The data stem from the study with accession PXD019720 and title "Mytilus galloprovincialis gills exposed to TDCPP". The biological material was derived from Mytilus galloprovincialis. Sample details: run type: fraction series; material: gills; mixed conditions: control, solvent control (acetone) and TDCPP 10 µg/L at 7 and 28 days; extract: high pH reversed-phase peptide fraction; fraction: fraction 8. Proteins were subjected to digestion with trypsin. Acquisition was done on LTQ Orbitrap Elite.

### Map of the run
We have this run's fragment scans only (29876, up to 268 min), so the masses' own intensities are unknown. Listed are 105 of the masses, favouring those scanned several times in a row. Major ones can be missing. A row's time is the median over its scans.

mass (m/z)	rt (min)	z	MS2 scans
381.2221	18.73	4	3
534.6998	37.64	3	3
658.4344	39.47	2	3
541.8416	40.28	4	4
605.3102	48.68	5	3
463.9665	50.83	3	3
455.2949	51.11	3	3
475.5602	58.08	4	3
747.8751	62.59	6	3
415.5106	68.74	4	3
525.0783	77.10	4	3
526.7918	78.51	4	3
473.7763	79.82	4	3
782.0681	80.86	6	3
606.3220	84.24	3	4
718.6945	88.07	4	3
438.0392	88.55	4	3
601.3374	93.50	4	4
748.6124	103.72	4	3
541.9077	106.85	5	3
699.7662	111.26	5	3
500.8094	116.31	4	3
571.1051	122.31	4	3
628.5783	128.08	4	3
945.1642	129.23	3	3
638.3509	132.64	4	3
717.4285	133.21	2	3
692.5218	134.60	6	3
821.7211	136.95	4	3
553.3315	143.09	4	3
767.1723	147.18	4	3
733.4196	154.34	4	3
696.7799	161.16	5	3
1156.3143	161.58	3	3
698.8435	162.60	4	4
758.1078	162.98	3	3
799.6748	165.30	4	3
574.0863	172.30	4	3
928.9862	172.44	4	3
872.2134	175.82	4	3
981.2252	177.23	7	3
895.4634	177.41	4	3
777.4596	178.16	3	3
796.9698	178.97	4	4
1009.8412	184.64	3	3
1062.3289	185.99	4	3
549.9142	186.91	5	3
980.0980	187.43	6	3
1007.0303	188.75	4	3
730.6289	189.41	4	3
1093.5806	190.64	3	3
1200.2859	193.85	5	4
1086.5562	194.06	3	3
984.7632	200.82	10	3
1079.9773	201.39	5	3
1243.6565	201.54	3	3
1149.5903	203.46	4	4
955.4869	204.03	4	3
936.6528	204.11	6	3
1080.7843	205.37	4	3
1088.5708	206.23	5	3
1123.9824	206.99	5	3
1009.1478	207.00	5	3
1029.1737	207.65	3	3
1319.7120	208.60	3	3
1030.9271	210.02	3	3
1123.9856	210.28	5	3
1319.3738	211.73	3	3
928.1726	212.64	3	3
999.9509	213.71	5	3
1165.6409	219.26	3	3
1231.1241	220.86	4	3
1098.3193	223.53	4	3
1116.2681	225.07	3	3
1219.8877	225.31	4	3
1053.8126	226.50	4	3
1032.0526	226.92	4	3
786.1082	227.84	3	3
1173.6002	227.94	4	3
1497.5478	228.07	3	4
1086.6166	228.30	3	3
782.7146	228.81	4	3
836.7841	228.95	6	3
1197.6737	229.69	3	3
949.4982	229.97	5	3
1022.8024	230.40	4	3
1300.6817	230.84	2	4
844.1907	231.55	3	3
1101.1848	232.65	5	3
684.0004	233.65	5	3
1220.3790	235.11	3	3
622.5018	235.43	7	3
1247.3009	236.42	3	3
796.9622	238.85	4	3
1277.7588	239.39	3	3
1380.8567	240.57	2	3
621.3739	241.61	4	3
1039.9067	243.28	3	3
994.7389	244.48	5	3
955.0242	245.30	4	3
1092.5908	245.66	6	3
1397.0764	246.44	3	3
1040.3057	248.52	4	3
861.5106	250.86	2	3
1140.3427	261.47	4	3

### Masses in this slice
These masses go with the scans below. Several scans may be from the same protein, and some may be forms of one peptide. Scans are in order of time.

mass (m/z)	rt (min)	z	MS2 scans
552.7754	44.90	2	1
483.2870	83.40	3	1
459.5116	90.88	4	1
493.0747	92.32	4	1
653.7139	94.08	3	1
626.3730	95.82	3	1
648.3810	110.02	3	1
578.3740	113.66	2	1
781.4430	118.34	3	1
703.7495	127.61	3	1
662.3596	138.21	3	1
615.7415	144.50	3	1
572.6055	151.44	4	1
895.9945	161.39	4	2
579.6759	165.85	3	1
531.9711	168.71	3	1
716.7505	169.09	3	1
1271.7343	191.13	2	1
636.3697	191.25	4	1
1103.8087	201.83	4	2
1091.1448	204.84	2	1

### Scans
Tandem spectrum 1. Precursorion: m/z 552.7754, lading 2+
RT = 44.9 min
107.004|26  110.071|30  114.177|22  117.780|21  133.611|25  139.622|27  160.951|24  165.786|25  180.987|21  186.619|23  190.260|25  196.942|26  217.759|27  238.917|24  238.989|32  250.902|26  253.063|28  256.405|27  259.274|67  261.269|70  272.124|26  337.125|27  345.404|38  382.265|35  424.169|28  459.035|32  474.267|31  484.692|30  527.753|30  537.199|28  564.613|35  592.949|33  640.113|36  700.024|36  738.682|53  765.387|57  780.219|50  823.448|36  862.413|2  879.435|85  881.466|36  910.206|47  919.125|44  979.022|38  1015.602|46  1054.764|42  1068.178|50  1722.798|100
Candidate: not identified

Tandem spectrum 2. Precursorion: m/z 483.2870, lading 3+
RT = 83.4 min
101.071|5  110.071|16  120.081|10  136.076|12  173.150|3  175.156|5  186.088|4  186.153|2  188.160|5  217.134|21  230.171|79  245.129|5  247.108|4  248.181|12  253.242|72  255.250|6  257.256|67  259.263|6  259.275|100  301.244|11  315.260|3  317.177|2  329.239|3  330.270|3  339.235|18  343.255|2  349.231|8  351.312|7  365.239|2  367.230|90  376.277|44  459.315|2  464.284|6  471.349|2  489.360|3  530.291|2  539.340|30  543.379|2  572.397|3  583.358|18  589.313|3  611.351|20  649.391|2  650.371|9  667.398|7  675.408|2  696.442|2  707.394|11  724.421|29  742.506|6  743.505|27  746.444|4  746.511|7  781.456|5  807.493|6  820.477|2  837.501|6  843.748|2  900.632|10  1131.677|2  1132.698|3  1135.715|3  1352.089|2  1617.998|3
Candidate: [+229.1629]-HPFLGQYK[+229.1629]
Confidence in the match: 99%
Could also be: none
Interpreted peaks: Q immonium at 101.071, H immonium at 110.071, F immonium at 120.081, Y immonium at 136.076, whole tag at 230.171, a1 at 339.235, b1 at 367.230, y1 at 376.277, b2 at 464.284, y2 at 539.340, a3 at 583.358, b3 at 611.351, y3-H2O at 649.391, y3-NH3 at 650.371, y3 at 667.398, y4-NH3 at 707.394, b5 at 781.456, y5-NH3 at 820.477, y5 at 837.501

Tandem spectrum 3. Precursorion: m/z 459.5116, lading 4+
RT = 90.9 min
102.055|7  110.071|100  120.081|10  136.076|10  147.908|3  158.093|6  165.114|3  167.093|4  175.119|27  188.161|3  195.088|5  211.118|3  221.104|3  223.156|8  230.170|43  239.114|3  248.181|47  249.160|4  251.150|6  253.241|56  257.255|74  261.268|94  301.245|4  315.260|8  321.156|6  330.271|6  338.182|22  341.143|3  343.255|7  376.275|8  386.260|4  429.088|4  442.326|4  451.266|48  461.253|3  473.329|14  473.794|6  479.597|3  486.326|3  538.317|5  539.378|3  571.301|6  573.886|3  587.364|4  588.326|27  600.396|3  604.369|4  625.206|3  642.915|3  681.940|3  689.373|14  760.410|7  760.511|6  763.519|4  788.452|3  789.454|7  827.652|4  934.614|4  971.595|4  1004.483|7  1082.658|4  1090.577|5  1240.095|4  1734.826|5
Candidate: [+229.1629]-LK[+229.1629]MDEATHLYR
Confidence in the match: 99%
Could also be: none
Interpreted peaks: E immonium at 102.055, H immonium at 110.071, Y immonium at 136.076, y1-NH3 at 158.093, y1 at 175.119, whole tag at 230.170, a1 at 315.260, y2-NH3 at 321.156, y2 at 338.182, b1 at 343.255, y3 at 451.266, b4++ at 473.794, b5++ at 538.317, y4-NH3 at 571.301, y4 at 588.326, y5 at 689.373, y6 at 760.410, y8 at 1004.483

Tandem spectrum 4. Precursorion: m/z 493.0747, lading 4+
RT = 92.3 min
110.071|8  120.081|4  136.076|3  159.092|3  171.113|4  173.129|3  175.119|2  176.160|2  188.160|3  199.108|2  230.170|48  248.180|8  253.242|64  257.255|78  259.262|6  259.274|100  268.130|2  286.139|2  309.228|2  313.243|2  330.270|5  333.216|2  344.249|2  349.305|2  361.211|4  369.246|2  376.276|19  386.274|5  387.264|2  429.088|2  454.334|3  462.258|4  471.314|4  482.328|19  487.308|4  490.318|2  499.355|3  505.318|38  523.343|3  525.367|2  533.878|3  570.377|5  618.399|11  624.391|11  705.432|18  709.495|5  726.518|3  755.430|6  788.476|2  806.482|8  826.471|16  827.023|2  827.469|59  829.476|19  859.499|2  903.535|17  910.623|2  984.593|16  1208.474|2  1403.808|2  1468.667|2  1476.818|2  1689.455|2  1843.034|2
Candidate: [+229.1629]-RIPLK[+229.1629]PTSIEK[+229.1629]
Confidence in the match: 99%
Could also be: none
Interpreted peaks: whole tag at 230.170, internal PTS-H2O at 268.130, internal PTS at 286.139, y1 at 376.276, b1 at 386.274, b2-NH3 at 482.328, y2-H2O at 487.308, b2 at 499.355, y2 at 505.318, b5-NH3++ at 525.367, b5++ at 533.878, y3 at 618.399, y4 at 705.432, b4 at 709.495, y5-H2O at 788.476, y5 at 806.482, y6 at 903.535

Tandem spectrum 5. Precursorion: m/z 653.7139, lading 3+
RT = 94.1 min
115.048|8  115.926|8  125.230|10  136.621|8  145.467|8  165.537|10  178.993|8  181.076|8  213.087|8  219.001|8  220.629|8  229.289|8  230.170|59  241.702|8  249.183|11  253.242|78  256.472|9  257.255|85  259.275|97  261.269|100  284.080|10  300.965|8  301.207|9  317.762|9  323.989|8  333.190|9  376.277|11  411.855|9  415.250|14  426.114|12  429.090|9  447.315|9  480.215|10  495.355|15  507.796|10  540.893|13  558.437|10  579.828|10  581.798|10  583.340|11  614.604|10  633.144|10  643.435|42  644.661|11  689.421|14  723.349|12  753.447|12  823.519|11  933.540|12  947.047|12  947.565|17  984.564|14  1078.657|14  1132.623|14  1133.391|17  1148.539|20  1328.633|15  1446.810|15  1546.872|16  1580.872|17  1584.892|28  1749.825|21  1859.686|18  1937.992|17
Candidate: [+229.1629]-ANPALGYRPM[+15.9949]PGLK[+229.1629]
Confidence in the match: 90%
Could also be: none
Interpreted peaks: whole tag at 230.170, b1 at 301.207, y1 at 376.277, b2 at 415.250, b4 at 583.340, y4 at 643.435, b6 at 753.447, y6-CH4SO at 823.519

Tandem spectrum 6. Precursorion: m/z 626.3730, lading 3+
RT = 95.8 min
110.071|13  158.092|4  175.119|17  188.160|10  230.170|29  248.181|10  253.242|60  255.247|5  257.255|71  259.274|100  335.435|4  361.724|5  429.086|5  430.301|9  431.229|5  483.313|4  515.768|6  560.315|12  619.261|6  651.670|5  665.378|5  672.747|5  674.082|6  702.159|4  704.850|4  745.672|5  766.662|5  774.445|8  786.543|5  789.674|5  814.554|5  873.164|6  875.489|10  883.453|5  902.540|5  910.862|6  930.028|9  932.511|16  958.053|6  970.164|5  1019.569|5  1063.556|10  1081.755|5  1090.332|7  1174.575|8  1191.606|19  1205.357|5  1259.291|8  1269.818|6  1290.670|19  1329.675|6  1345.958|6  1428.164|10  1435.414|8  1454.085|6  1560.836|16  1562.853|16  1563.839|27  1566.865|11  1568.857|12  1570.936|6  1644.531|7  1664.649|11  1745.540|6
Candidate: [+229.1629]-K[+229.1629]VQMGTTLGQISR
Confidence in the match: 99%
Could also be: none
Interpreted peaks: y1-NH3 at 158.092, y1 at 175.119, whole tag at 230.170, y5 at 560.315, y7 at 774.445, b3 at 814.554, y8 at 875.489, y9 at 932.511, y10 at 1063.556, y11-NH3 at 1174.575, y11 at 1191.606, y12 at 1290.670

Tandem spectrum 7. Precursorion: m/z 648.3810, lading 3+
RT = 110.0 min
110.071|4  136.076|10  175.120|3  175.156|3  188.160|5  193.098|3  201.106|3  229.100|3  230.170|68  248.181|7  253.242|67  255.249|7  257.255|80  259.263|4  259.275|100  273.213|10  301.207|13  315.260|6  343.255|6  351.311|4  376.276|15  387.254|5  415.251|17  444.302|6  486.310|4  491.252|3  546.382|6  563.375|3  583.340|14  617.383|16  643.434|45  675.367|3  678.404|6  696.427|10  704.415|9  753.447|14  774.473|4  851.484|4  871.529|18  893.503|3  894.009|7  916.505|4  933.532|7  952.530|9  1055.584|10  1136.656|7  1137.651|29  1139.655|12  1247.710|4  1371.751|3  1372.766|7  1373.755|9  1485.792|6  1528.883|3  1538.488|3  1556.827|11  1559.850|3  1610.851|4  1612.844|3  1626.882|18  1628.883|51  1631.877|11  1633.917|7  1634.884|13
Relative to scan 5, the neutral mass is about 16.00 Da lighter. Recurring here: that scan's b1, b2, b4, b6, y1 and y4.
Candidate: [+229.1629]-ANPALGYRPMPGLK[+229.1629]
Confidence in the match: 99%
Could also be: none
Interpreted peaks: Y immonium at 136.076, whole tag at 230.170, a1 at 273.213, b1 at 301.207, y1 at 376.276, a2 at 387.254, b2 at 415.251, y3 at 546.382, b4 at 583.340, y4 at 643.434, b5 at 696.427, b6 at 753.447, y5 at 774.473, y6 at 871.529, b7 at 916.505, b8-NH3 at 1055.584, y9 at 1247.710, y12 at 1528.883

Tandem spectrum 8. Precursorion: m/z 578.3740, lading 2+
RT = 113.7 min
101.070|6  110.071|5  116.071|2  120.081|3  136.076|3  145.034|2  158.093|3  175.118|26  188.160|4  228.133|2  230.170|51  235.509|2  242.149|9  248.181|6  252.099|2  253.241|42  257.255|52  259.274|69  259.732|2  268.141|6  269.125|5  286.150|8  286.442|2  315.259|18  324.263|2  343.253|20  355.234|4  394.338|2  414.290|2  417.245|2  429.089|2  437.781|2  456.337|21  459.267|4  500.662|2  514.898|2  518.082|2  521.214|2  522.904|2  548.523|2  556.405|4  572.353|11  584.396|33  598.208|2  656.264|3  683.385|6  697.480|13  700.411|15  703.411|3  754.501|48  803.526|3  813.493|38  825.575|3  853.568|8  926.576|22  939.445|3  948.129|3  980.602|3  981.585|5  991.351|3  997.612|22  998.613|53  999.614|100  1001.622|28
Candidate: [+229.1629]-IIQLGVQR
Confidence in the match: 99%
Could also be: none
Interpreted peaks: Q immonium at 101.070, y1-NH3 at 158.093, y1 at 175.118, whole tag at 230.170, y2-NH3 at 286.150, a1 at 315.259, b1 at 343.253, internal IQL at 355.234, b2 at 456.337, y4 at 459.267, a3 at 556.405, y5 at 572.353, b3 at 584.396, y6-NH3 at 683.385, b4 at 697.480, y6 at 700.411, b5 at 754.501, y7 at 813.493, a6 at 825.575, b6 at 853.568

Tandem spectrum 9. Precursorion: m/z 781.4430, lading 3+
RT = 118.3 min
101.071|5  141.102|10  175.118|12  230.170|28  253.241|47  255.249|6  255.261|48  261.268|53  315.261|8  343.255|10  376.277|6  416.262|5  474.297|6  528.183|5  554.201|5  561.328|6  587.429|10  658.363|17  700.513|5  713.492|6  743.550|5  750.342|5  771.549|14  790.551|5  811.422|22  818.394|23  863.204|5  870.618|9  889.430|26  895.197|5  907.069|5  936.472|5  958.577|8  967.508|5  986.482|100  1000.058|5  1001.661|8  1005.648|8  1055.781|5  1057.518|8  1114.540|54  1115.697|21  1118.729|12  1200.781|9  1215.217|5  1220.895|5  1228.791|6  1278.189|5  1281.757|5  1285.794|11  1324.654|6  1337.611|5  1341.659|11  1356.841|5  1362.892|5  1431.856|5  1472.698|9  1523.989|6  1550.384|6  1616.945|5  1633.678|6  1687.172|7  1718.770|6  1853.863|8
Candidate: [+229.1629]-K[+229.1629]LAVMNIGAPAC[+57.0215]GANAAVR
Confidence in the match: 99%
Could also be: none
Interpreted peaks: y1 at 175.118, whole tag at 230.170, y4 at 416.262, b1 at 587.429, y7 at 658.363, b2 at 700.513, a3 at 743.550, b3 at 771.549, y8 at 818.394, b4 at 870.618, y9 at 889.430, y10 at 986.482, b5 at 1001.661, y11 at 1057.518, y12 at 1114.540, b6 at 1115.697, b7 at 1228.791, b8 at 1285.794, y14-NH3 at 1324.654, y14 at 1341.659, b9 at 1356.841, y15 at 1472.698

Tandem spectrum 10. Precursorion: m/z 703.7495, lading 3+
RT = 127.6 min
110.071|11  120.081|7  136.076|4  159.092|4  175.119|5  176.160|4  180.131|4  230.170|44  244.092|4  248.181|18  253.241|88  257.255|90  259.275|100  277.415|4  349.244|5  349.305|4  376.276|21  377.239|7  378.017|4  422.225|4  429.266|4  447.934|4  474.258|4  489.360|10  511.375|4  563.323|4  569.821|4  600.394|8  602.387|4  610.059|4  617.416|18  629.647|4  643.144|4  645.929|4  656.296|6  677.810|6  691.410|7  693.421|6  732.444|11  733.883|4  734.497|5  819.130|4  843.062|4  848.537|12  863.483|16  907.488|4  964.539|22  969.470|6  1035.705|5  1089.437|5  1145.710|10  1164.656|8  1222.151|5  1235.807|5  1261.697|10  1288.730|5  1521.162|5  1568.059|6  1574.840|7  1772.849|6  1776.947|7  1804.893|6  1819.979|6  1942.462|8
Candidate: [+229.1629]-FK[+229.1629]NPSITMDQLK[+229.1629]
Confidence in the match: 99%
Could also be: none
Interpreted peaks: F immonium at 120.081, y1-NH3++ at 180.131, whole tag at 230.170, a1 at 349.244, y1 at 376.276, b1 at 377.239, y6-NH3++ at 474.258, y2 at 489.360, y3-NH3 at 600.394, y3 at 617.416, y4 at 732.444, b2 at 734.497, b3 at 848.537, y5 at 863.483, y6 at 964.539, b6 at 1145.710, y8 at 1164.656, y9 at 1261.697

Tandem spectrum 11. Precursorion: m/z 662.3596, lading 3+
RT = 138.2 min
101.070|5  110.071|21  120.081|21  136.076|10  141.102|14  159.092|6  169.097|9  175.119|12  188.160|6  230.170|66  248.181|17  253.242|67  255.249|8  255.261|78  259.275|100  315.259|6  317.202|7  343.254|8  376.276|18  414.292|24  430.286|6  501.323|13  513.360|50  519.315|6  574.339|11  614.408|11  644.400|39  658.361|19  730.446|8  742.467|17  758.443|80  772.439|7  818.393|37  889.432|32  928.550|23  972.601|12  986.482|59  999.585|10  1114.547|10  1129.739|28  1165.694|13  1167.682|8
Compared with scan 9, the neutral mass is about 357.25 Da lighter. The peaks in common include that scan's y1, y7, y8, y9, y10 and y12. Shifted by that mass: scan 9's b2 to 343.254 (b1 here), b3 to 414.292 (b2 here), b4 to 513.360 (b3 here), b5 to 644.400 (b4 here), b6 to 758.443 (b5 here).
Candidate: [+229.1629]-LAVMNIGAPAC[+57.0215]GANAAVR
Confidence in the match: 99%
Could also be: none
Interpreted peaks: internal AP-CO at 141.102, internal AP at 169.097, y1 at 175.119, whole tag at 230.170, a1 at 315.259, b1 at 343.254, b2 at 414.292, b3 at 513.360, b4 at 644.400, y7 at 658.361, a5 at 730.446, b5 at 758.443, y8 at 818.393, y9 at 889.432, b7 at 928.550, y10 at 986.482, b8 at 999.585, y12 at 1114.547, b10 at 1167.682

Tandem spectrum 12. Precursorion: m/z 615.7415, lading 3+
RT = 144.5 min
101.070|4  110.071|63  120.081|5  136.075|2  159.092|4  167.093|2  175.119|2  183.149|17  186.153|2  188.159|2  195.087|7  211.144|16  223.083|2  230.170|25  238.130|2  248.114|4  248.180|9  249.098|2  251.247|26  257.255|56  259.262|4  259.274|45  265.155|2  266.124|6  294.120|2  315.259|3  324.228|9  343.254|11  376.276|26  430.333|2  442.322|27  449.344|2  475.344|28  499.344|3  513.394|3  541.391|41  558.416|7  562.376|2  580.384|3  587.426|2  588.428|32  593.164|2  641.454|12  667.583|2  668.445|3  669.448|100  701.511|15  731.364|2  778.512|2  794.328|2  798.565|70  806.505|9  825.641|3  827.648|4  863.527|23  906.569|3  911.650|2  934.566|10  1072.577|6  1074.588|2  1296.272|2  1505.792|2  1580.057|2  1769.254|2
Candidate: [+229.1629]-LVVQHGAIPLLVK[+229.1629]
Confidence in the match: 85%
Could also be: [+229.1629]-LVVQHGAIPILVK[+229.1629] [15%]
These differ only by I and L, which have the same mass.
Interpreted peaks for the first candidate: Q immonium at 101.070, H immonium at 110.071, internal HG-CO at 167.093, internal IP-CO at 183.149, internal HG at 195.087, internal IP at 211.144, whole tag at 230.170, internal QH-CO at 238.130, internal QH at 266.124, a1 at 315.259, internal IPL at 324.228, b1 at 343.254, y1 at 376.276, b2 at 442.322, y2 at 475.344, a3 at 513.394, b3 at 541.391, y3 at 588.428, a4 at 641.454, b4 at 669.448, y4 at 701.511, a5 at 778.512, y5 at 798.565, b5 at 806.505, b6 at 863.527, a7 at 906.569, y6 at 911.650, b7 at 934.566

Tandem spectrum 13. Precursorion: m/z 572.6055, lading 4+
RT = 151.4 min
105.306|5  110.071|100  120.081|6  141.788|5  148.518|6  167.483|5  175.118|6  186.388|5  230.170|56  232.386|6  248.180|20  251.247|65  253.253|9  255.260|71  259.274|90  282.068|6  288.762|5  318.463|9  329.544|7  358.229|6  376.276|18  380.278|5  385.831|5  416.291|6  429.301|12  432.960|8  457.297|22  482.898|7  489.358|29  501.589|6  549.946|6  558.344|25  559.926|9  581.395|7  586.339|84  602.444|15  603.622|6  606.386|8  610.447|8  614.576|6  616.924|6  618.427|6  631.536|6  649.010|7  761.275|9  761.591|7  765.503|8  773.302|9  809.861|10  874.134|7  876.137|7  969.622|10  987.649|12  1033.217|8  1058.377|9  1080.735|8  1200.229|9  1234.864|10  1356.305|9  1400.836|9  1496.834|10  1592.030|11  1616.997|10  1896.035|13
Candidate: [+229.1629]-AGVEHLTDK[+229.1629]LYLLK[+229.1629]
Confidence in the match: 99%
Could also be: none
Interpreted peaks: H immonium at 110.071, whole tag at 230.170, b2 at 358.229, y1 at 376.276, a3 at 429.301, b3 at 457.297, y2 at 489.358, a4 at 558.344, b4 at 586.339, y3 at 602.444, y6++ at 618.427, y4 at 765.503

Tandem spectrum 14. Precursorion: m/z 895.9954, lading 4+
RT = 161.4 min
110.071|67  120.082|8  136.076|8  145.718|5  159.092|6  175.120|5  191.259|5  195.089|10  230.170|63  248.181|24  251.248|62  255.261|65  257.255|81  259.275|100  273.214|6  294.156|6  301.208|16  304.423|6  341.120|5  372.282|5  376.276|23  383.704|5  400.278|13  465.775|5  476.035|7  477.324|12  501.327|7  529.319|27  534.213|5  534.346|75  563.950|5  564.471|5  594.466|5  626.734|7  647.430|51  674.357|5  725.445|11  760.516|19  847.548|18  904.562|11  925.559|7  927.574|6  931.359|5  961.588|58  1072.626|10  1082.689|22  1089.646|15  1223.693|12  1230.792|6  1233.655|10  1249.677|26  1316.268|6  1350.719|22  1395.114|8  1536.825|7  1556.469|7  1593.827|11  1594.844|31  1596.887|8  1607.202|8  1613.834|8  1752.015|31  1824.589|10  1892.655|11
Candidate: [+229.1629]-AVEPVK[+229.1629]PIGWTDVHGWTC[+57.0215]QGGSLLGTK[+229.1629]
Confidence in the match: 99%
Could also be: none
Interpreted peaks: H immonium at 110.071, W immonium at 159.092, internal HG at 195.089, whole tag at 230.170, a1 at 273.214, internal VHG at 294.156, b1 at 301.208, a2 at 372.282, y1 at 376.276, b2 at 400.278, y2 at 477.324, a3 at 501.327, b3 at 529.319, y3 at 534.346, y4 at 647.430, b5 at 725.445, y5 at 760.516, y6 at 847.548, y7 at 904.562, y8 at 961.588, y9-NH3 at 1072.626, b6 at 1082.689, y9 at 1089.646, y10 at 1249.677, y11 at 1350.719, y13 at 1593.827, b26-NH3++ at 1594.844, b12 at 1752.015

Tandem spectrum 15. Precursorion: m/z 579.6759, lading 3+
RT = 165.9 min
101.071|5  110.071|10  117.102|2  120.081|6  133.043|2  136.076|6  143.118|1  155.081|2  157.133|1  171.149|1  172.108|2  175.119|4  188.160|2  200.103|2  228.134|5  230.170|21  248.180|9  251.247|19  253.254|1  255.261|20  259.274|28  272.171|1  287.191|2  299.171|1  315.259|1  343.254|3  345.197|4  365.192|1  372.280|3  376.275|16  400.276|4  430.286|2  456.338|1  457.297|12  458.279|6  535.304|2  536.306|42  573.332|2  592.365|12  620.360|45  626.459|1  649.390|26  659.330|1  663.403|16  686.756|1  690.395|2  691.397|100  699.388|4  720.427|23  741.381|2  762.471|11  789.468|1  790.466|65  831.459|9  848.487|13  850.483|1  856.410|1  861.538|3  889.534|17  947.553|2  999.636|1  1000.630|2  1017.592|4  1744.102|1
Candidate: [+229.1629]-GIGYAVVQALC[+57.0215]K[+229.1629]
Confidence in the match: 99%
Could also be: none
Interpreted peaks: Q immonium at 101.071, C(cam) immonium at 133.043, Y immonium at 136.076, internal QA-CO at 172.108, internal QA at 200.103, internal VQ at 228.134, whole tag at 230.170, b1 at 287.191, internal VQA at 299.171, a2 at 372.280, y1 at 376.275, b2 at 400.276, b3 at 457.297, y2 at 536.306, a4 at 592.365, b4 at 620.360, y3 at 649.390, a5 at 663.403, b5 at 691.397, y4 at 720.427, a6 at 762.471, b6 at 790.466, y5-NH3 at 831.459, y5 at 848.487, a7 at 861.538, b7 at 889.534, y6 at 947.553, b8 at 1017.592

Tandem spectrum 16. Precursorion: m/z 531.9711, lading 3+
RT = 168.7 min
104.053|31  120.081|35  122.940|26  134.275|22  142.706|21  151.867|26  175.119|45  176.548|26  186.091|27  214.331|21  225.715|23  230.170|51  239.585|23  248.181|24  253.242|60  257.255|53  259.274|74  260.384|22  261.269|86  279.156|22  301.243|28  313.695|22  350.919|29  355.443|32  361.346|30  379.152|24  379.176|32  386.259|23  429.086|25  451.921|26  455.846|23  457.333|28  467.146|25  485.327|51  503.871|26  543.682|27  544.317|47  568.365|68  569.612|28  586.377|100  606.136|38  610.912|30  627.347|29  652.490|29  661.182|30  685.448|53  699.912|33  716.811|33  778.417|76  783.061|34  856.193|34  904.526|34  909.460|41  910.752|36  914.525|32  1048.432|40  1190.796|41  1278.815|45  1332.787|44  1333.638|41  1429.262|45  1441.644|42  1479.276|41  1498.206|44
Candidate: [+229.1629]-VGVTVMSFIQQR
Confidence in the match: 99%
Could also be: none
Interpreted peaks: M immonium at 104.053, F immonium at 120.081, y1 at 175.119, whole tag at 230.170, a1 at 301.243, b2 at 386.259, a3 at 457.333, b3 at 485.327, y4 at 544.317, b4-H2O at 568.365, b4 at 586.377, b5 at 685.448, y6 at 778.417, y7 at 909.460

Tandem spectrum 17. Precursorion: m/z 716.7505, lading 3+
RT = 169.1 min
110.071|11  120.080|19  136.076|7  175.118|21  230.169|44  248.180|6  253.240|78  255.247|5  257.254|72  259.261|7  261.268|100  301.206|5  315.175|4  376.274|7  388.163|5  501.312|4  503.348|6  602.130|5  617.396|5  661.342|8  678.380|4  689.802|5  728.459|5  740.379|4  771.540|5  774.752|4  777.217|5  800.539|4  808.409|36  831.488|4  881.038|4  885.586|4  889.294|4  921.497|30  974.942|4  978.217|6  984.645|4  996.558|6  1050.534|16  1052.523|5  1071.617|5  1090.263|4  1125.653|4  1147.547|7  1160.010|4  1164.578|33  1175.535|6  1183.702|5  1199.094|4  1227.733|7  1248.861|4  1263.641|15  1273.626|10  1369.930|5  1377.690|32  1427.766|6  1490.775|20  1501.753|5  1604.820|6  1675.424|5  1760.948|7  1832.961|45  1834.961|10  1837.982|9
Candidate: [+229.1629]-AK[+229.1629]INVNEIFC[+57.0215]NLVR
Confidence in the match: 99%
Could also be: none
Interpreted peaks: F immonium at 120.080, y1 at 175.118, whole tag at 230.169, b1 at 301.206, internal C[+57.0215]NL at 388.163, y4 at 501.312, y5 at 661.342, b3 at 771.540, y6 at 808.409, b4 at 885.586, y7 at 921.497, y8 at 1050.534, y9-NH3 at 1147.547, y9 at 1164.578, b7 at 1227.733, y10 at 1263.641, y11 at 1377.690, y12 at 1490.775

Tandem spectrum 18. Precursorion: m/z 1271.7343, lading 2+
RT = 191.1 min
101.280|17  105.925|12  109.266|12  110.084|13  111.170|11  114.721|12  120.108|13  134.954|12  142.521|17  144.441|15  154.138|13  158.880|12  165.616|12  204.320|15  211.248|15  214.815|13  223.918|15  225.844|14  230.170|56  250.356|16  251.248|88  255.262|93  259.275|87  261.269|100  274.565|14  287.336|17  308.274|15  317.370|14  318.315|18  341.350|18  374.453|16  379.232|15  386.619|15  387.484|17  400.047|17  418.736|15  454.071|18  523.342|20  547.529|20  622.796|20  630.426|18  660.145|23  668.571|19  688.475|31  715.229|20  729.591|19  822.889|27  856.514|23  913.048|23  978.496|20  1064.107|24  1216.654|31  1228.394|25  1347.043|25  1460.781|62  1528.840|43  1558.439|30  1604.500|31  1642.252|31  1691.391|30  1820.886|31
Candidate: [+229.1629]-TK[+229.1629]PSNDDMLIIYGLFK[+229.1629]
Confidence in the match: 90%
Could also be: none
Interpreted peaks: whole tag at 230.170, y2 at 523.342, b2 at 688.475, y5 at 856.514, b7 at 1216.654, b9 at 1460.781

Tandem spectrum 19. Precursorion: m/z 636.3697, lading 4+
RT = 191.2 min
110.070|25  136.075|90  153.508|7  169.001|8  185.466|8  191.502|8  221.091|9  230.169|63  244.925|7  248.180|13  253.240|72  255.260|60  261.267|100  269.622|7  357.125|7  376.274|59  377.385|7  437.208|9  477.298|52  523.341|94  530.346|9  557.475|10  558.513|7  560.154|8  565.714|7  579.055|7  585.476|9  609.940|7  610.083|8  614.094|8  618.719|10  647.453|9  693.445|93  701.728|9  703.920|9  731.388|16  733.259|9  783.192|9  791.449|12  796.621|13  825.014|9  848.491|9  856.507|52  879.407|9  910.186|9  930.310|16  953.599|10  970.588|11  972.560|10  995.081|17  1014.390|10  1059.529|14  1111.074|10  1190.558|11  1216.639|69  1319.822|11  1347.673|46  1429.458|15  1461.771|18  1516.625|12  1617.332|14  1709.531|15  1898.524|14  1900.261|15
The same neutral mass as scan 18, in a different charge state and at about the same time. Recurring here: scan 18's b7, y2 and y5.
Candidate: [+229.1629]-TK[+229.1629]PSNDDMLIIYGLFK[+229.1629]
Confidence in the match: 90%
Could also be: none
Interpreted peaks: Y immonium at 136.075, whole tag at 230.169, y1 at 376.274, y2 at 523.341, y4 at 693.445, y5 at 856.507, b7 at 1216.639

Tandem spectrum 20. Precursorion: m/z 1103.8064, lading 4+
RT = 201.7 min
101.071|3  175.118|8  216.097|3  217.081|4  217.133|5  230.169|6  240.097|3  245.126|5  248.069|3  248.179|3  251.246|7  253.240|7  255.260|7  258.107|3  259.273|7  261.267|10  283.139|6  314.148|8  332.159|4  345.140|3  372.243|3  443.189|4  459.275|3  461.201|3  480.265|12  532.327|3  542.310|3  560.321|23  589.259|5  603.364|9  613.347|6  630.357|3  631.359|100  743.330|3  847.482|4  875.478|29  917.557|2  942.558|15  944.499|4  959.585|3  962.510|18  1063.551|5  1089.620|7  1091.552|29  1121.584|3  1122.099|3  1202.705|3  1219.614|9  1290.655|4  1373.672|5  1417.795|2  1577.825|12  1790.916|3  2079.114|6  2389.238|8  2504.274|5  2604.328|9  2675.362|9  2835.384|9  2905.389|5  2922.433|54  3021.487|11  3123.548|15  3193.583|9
Candidate: [+229.1629]-AASTAPFSEQATVSC[+57.0215]ATNFYGTLNVC[+57.0215]NTLFPLLRPHAR
Confidence in the match: 99%
Could also be: none
Interpreted peaks: Q immonium at 101.071, y1 at 175.118, internal TN at 216.097, internal SE at 217.081, internal PF-CO at 217.133, whole tag at 230.169, internal EQ-H2O at 240.097, internal PF at 245.126, internal SC[+57.0215] at 248.069, internal EQ at 258.107, internal PFS-H2O at 314.148, internal PFS at 332.159, internal SEQ at 345.140, b2 at 372.243, b3 at 459.275, internal PFSE at 461.201, y4 at 480.265, a4 at 532.327, b4-H2O at 542.310, b4 at 560.321, internal PFSEQ at 589.259, a5 at 603.364, b5-H2O at 613.347, b5 at 631.359, a7 at 847.482, b7 at 875.478, y8-NH3 at 942.558, b8-H2O at 944.499, y8 at 959.585, b8 at 962.510, a9 at 1063.551, y9-NH3 at 1089.620, b9 at 1091.552, y19++ at 1121.584, y10-NH3 at 1202.705, b10 at 1219.614, b11 at 1290.655, b12-H2O at 1373.672, y12-NH3 at 1417.795, y13-NH3 at 1577.825, y18 at 2079.114, y20 at 2389.238, y22 at 2604.328, y23 at 2675.362, y24 at 2835.384, y25-NH3 at 2905.389, y25 at 2922.433, y26 at 3021.487, y28 at 3193.583

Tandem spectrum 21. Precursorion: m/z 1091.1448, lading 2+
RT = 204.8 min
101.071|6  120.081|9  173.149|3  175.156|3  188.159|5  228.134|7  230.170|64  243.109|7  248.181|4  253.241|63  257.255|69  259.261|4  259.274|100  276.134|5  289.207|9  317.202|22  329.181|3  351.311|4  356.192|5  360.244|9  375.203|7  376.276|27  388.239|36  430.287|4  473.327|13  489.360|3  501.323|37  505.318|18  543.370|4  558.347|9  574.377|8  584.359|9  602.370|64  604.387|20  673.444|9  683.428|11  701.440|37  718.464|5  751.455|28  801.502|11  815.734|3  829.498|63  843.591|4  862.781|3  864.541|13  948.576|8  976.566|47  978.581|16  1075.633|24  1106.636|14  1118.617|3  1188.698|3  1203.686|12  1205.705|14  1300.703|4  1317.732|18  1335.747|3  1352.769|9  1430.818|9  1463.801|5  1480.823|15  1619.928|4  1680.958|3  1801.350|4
Candidate: [+229.1629]-SALTVQFVQNIFVEK[+229.1629]
Confidence in the match: 90%
Could also be: none
Interpreted peaks: Q immonium at 101.071, F immonium at 120.081, internal VQ at 228.134, whole tag at 230.170, internal QN at 243.109, internal QF at 276.134, a1 at 289.207, b1 at 317.202, internal TVQ at 329.181, internal QNI at 356.192, a2 at 360.244, internal VQF at 375.203, y1 at 376.276, b2 at 388.239, a3 at 473.327, b3 at 501.323, y2 at 505.318, a4 at 574.377, b4-H2O at 584.359, b4 at 602.370, y3 at 604.387, a5 at 673.444, b5-H2O at 683.428, b5 at 701.440, y4 at 751.455, a6 at 801.502, b6 at 829.498, y5 at 864.541, a7 at 948.576, b7 at 976.566, y6 at 978.581, b8 at 1075.633, y7 at 1106.636, b9 at 1203.686, y8 at 1205.705, b10-NH3 at 1300.703, b10 at 1317.732, y9-NH3 at 1335.747, y9 at 1352.769, b11 at 1430.818, y10-NH3 at 1463.801, y10 at 1480.823, y12 at 1680.958

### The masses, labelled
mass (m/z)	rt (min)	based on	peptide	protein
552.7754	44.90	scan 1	unlabelled	-
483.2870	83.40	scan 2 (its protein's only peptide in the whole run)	[+229.1629]-HPFLGQYK[+229.1629]	Putative selenate reductase molybdopterin-binding subunit (A0A8B6D0K8) (rests on one peptide)
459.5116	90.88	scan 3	[+229.1629]-LK[+229.1629]MDEATHLYR	ODAD1 central coiled coil region domain-containing protein (A0A8B6CX54)
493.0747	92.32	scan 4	[+229.1629]-RIPLK[+229.1629]PTSIEK[+229.1629]	mannose-1-phosphate guanylyltransferase (A0A8B6H1F3)
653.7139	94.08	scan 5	[+229.1629]-ANPALGYRPM[+15.9949]PGLK[+229.1629]	Sodium/potassium-transporting ATPase subunit beta (A0A8B6G2E0)
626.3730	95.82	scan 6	[+229.1629]-K[+229.1629]VQMGTTLGQISR	Cystathionine beta-synthase (A0A8B6FZ20)
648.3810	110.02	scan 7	[+229.1629]-ANPALGYRPMPGLK[+229.1629]	Sodium/potassium-transporting ATPase subunit beta (A0A8B6G2E0)
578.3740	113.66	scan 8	[+229.1629]-IIQLGVQR	6-phosphofructokinase (A0A8B6H991)
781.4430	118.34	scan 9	[+229.1629]-K[+229.1629]LAVMNIGAPAC[+57.0215]GANAAVR	6-phosphofructokinase (A0A8B6H991)
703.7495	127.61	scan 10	[+229.1629]-FK[+229.1629]NPSITMDQLK[+229.1629]	a variant or close relative of carbonyl reductase (NADPH) (A0A8B6FN73)
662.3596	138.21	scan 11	[+229.1629]-LAVMNIGAPAC[+57.0215]GANAAVR	6-phosphofructokinase (A0A8B6H991)
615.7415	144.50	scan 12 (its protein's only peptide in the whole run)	[+229.1629]-LVVQHGAIPLLVK[+229.1629]	TIR domain-containing protein (A0A8B6FZ68) (rests on one peptide)
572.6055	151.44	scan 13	[+229.1629]-AGVEHLTDK[+229.1629]LYLLK[+229.1629]	ODAD1 central coiled coil region domain-containing protein (A0A8B6CX54)
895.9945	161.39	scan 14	[+229.1629]-AVEPVK[+229.1629]PIGWTDVHGWTC[+57.0215]QGGSLLGTK[+229.1629]	6-phosphofructokinase (A0A8B6H991)
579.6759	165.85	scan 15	[+229.1629]-GIGYAVVQALC[+57.0215]K[+229.1629]	carbonyl reductase (NADPH) (A0A8B6FN73)
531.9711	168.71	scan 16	[+229.1629]-VGVTVMSFIQQR	carbonyl reductase (NADPH) (A0A8B6FN73)
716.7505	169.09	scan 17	[+229.1629]-AK[+229.1629]INVNEIFC[+57.0215]NLVR	small monomeric GTPase (A0A8B6HJD2)
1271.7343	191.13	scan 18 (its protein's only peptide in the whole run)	[+229.1629]-TK[+229.1629]PSNDDMLIIYGLFK[+229.1629]	Diazepam-binding inhibitor (GABA receptor modulator, acyl-CoA-binding protein) (A0A8B6GG94) (rests on one peptide)
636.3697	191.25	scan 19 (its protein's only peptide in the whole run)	[+229.1629]-TK[+229.1629]PSNDDMLIIYGLFK[+229.1629]	Diazepam-binding inhibitor (GABA receptor modulator, acyl-CoA-binding protein) (A0A8B6GG94) (rests on one peptide)
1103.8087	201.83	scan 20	[+229.1629]-AASTAPFSEQATVSC[+57.0215]ATNFYGTLNVC[+57.0215]NTLFPLLRPHAR	carbonyl reductase (NADPH) (A0A8B6FN73)
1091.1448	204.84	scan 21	[+229.1629]-SALTVQFVQNIFVEK[+229.1629]	small monomeric GTPase (A0A8B6HJD2)

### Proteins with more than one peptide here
- Scans 3 and 13: 2 peptides of ODAD1 central coiled coil region domain-containing protein (MGAL_10B011298, A0A8B6CX54). These scans cover residues 168-178 and 412-425 of its 566 residues.
- Scans 8, 9, 11 and 14: 4 peptides of 6-phosphofructokinase (MGAL_10B043406, A0A8B6H991). These scans cover residues 95-113, 144-170 and 317-324 of its 436 residues.
- Scans 10, 15, 16 and 20: 4 peptides of carbonyl reductase (NADPH) (MGAL_10B091038, A0A8B6FN73) or of its close relatives.
- Scans 17 and 21: 2 peptides of small monomeric GTPase (MGAL_10B039027, A0A8B6HJD2). These scans cover residues 32-46 and 165-178 of its 202 residues.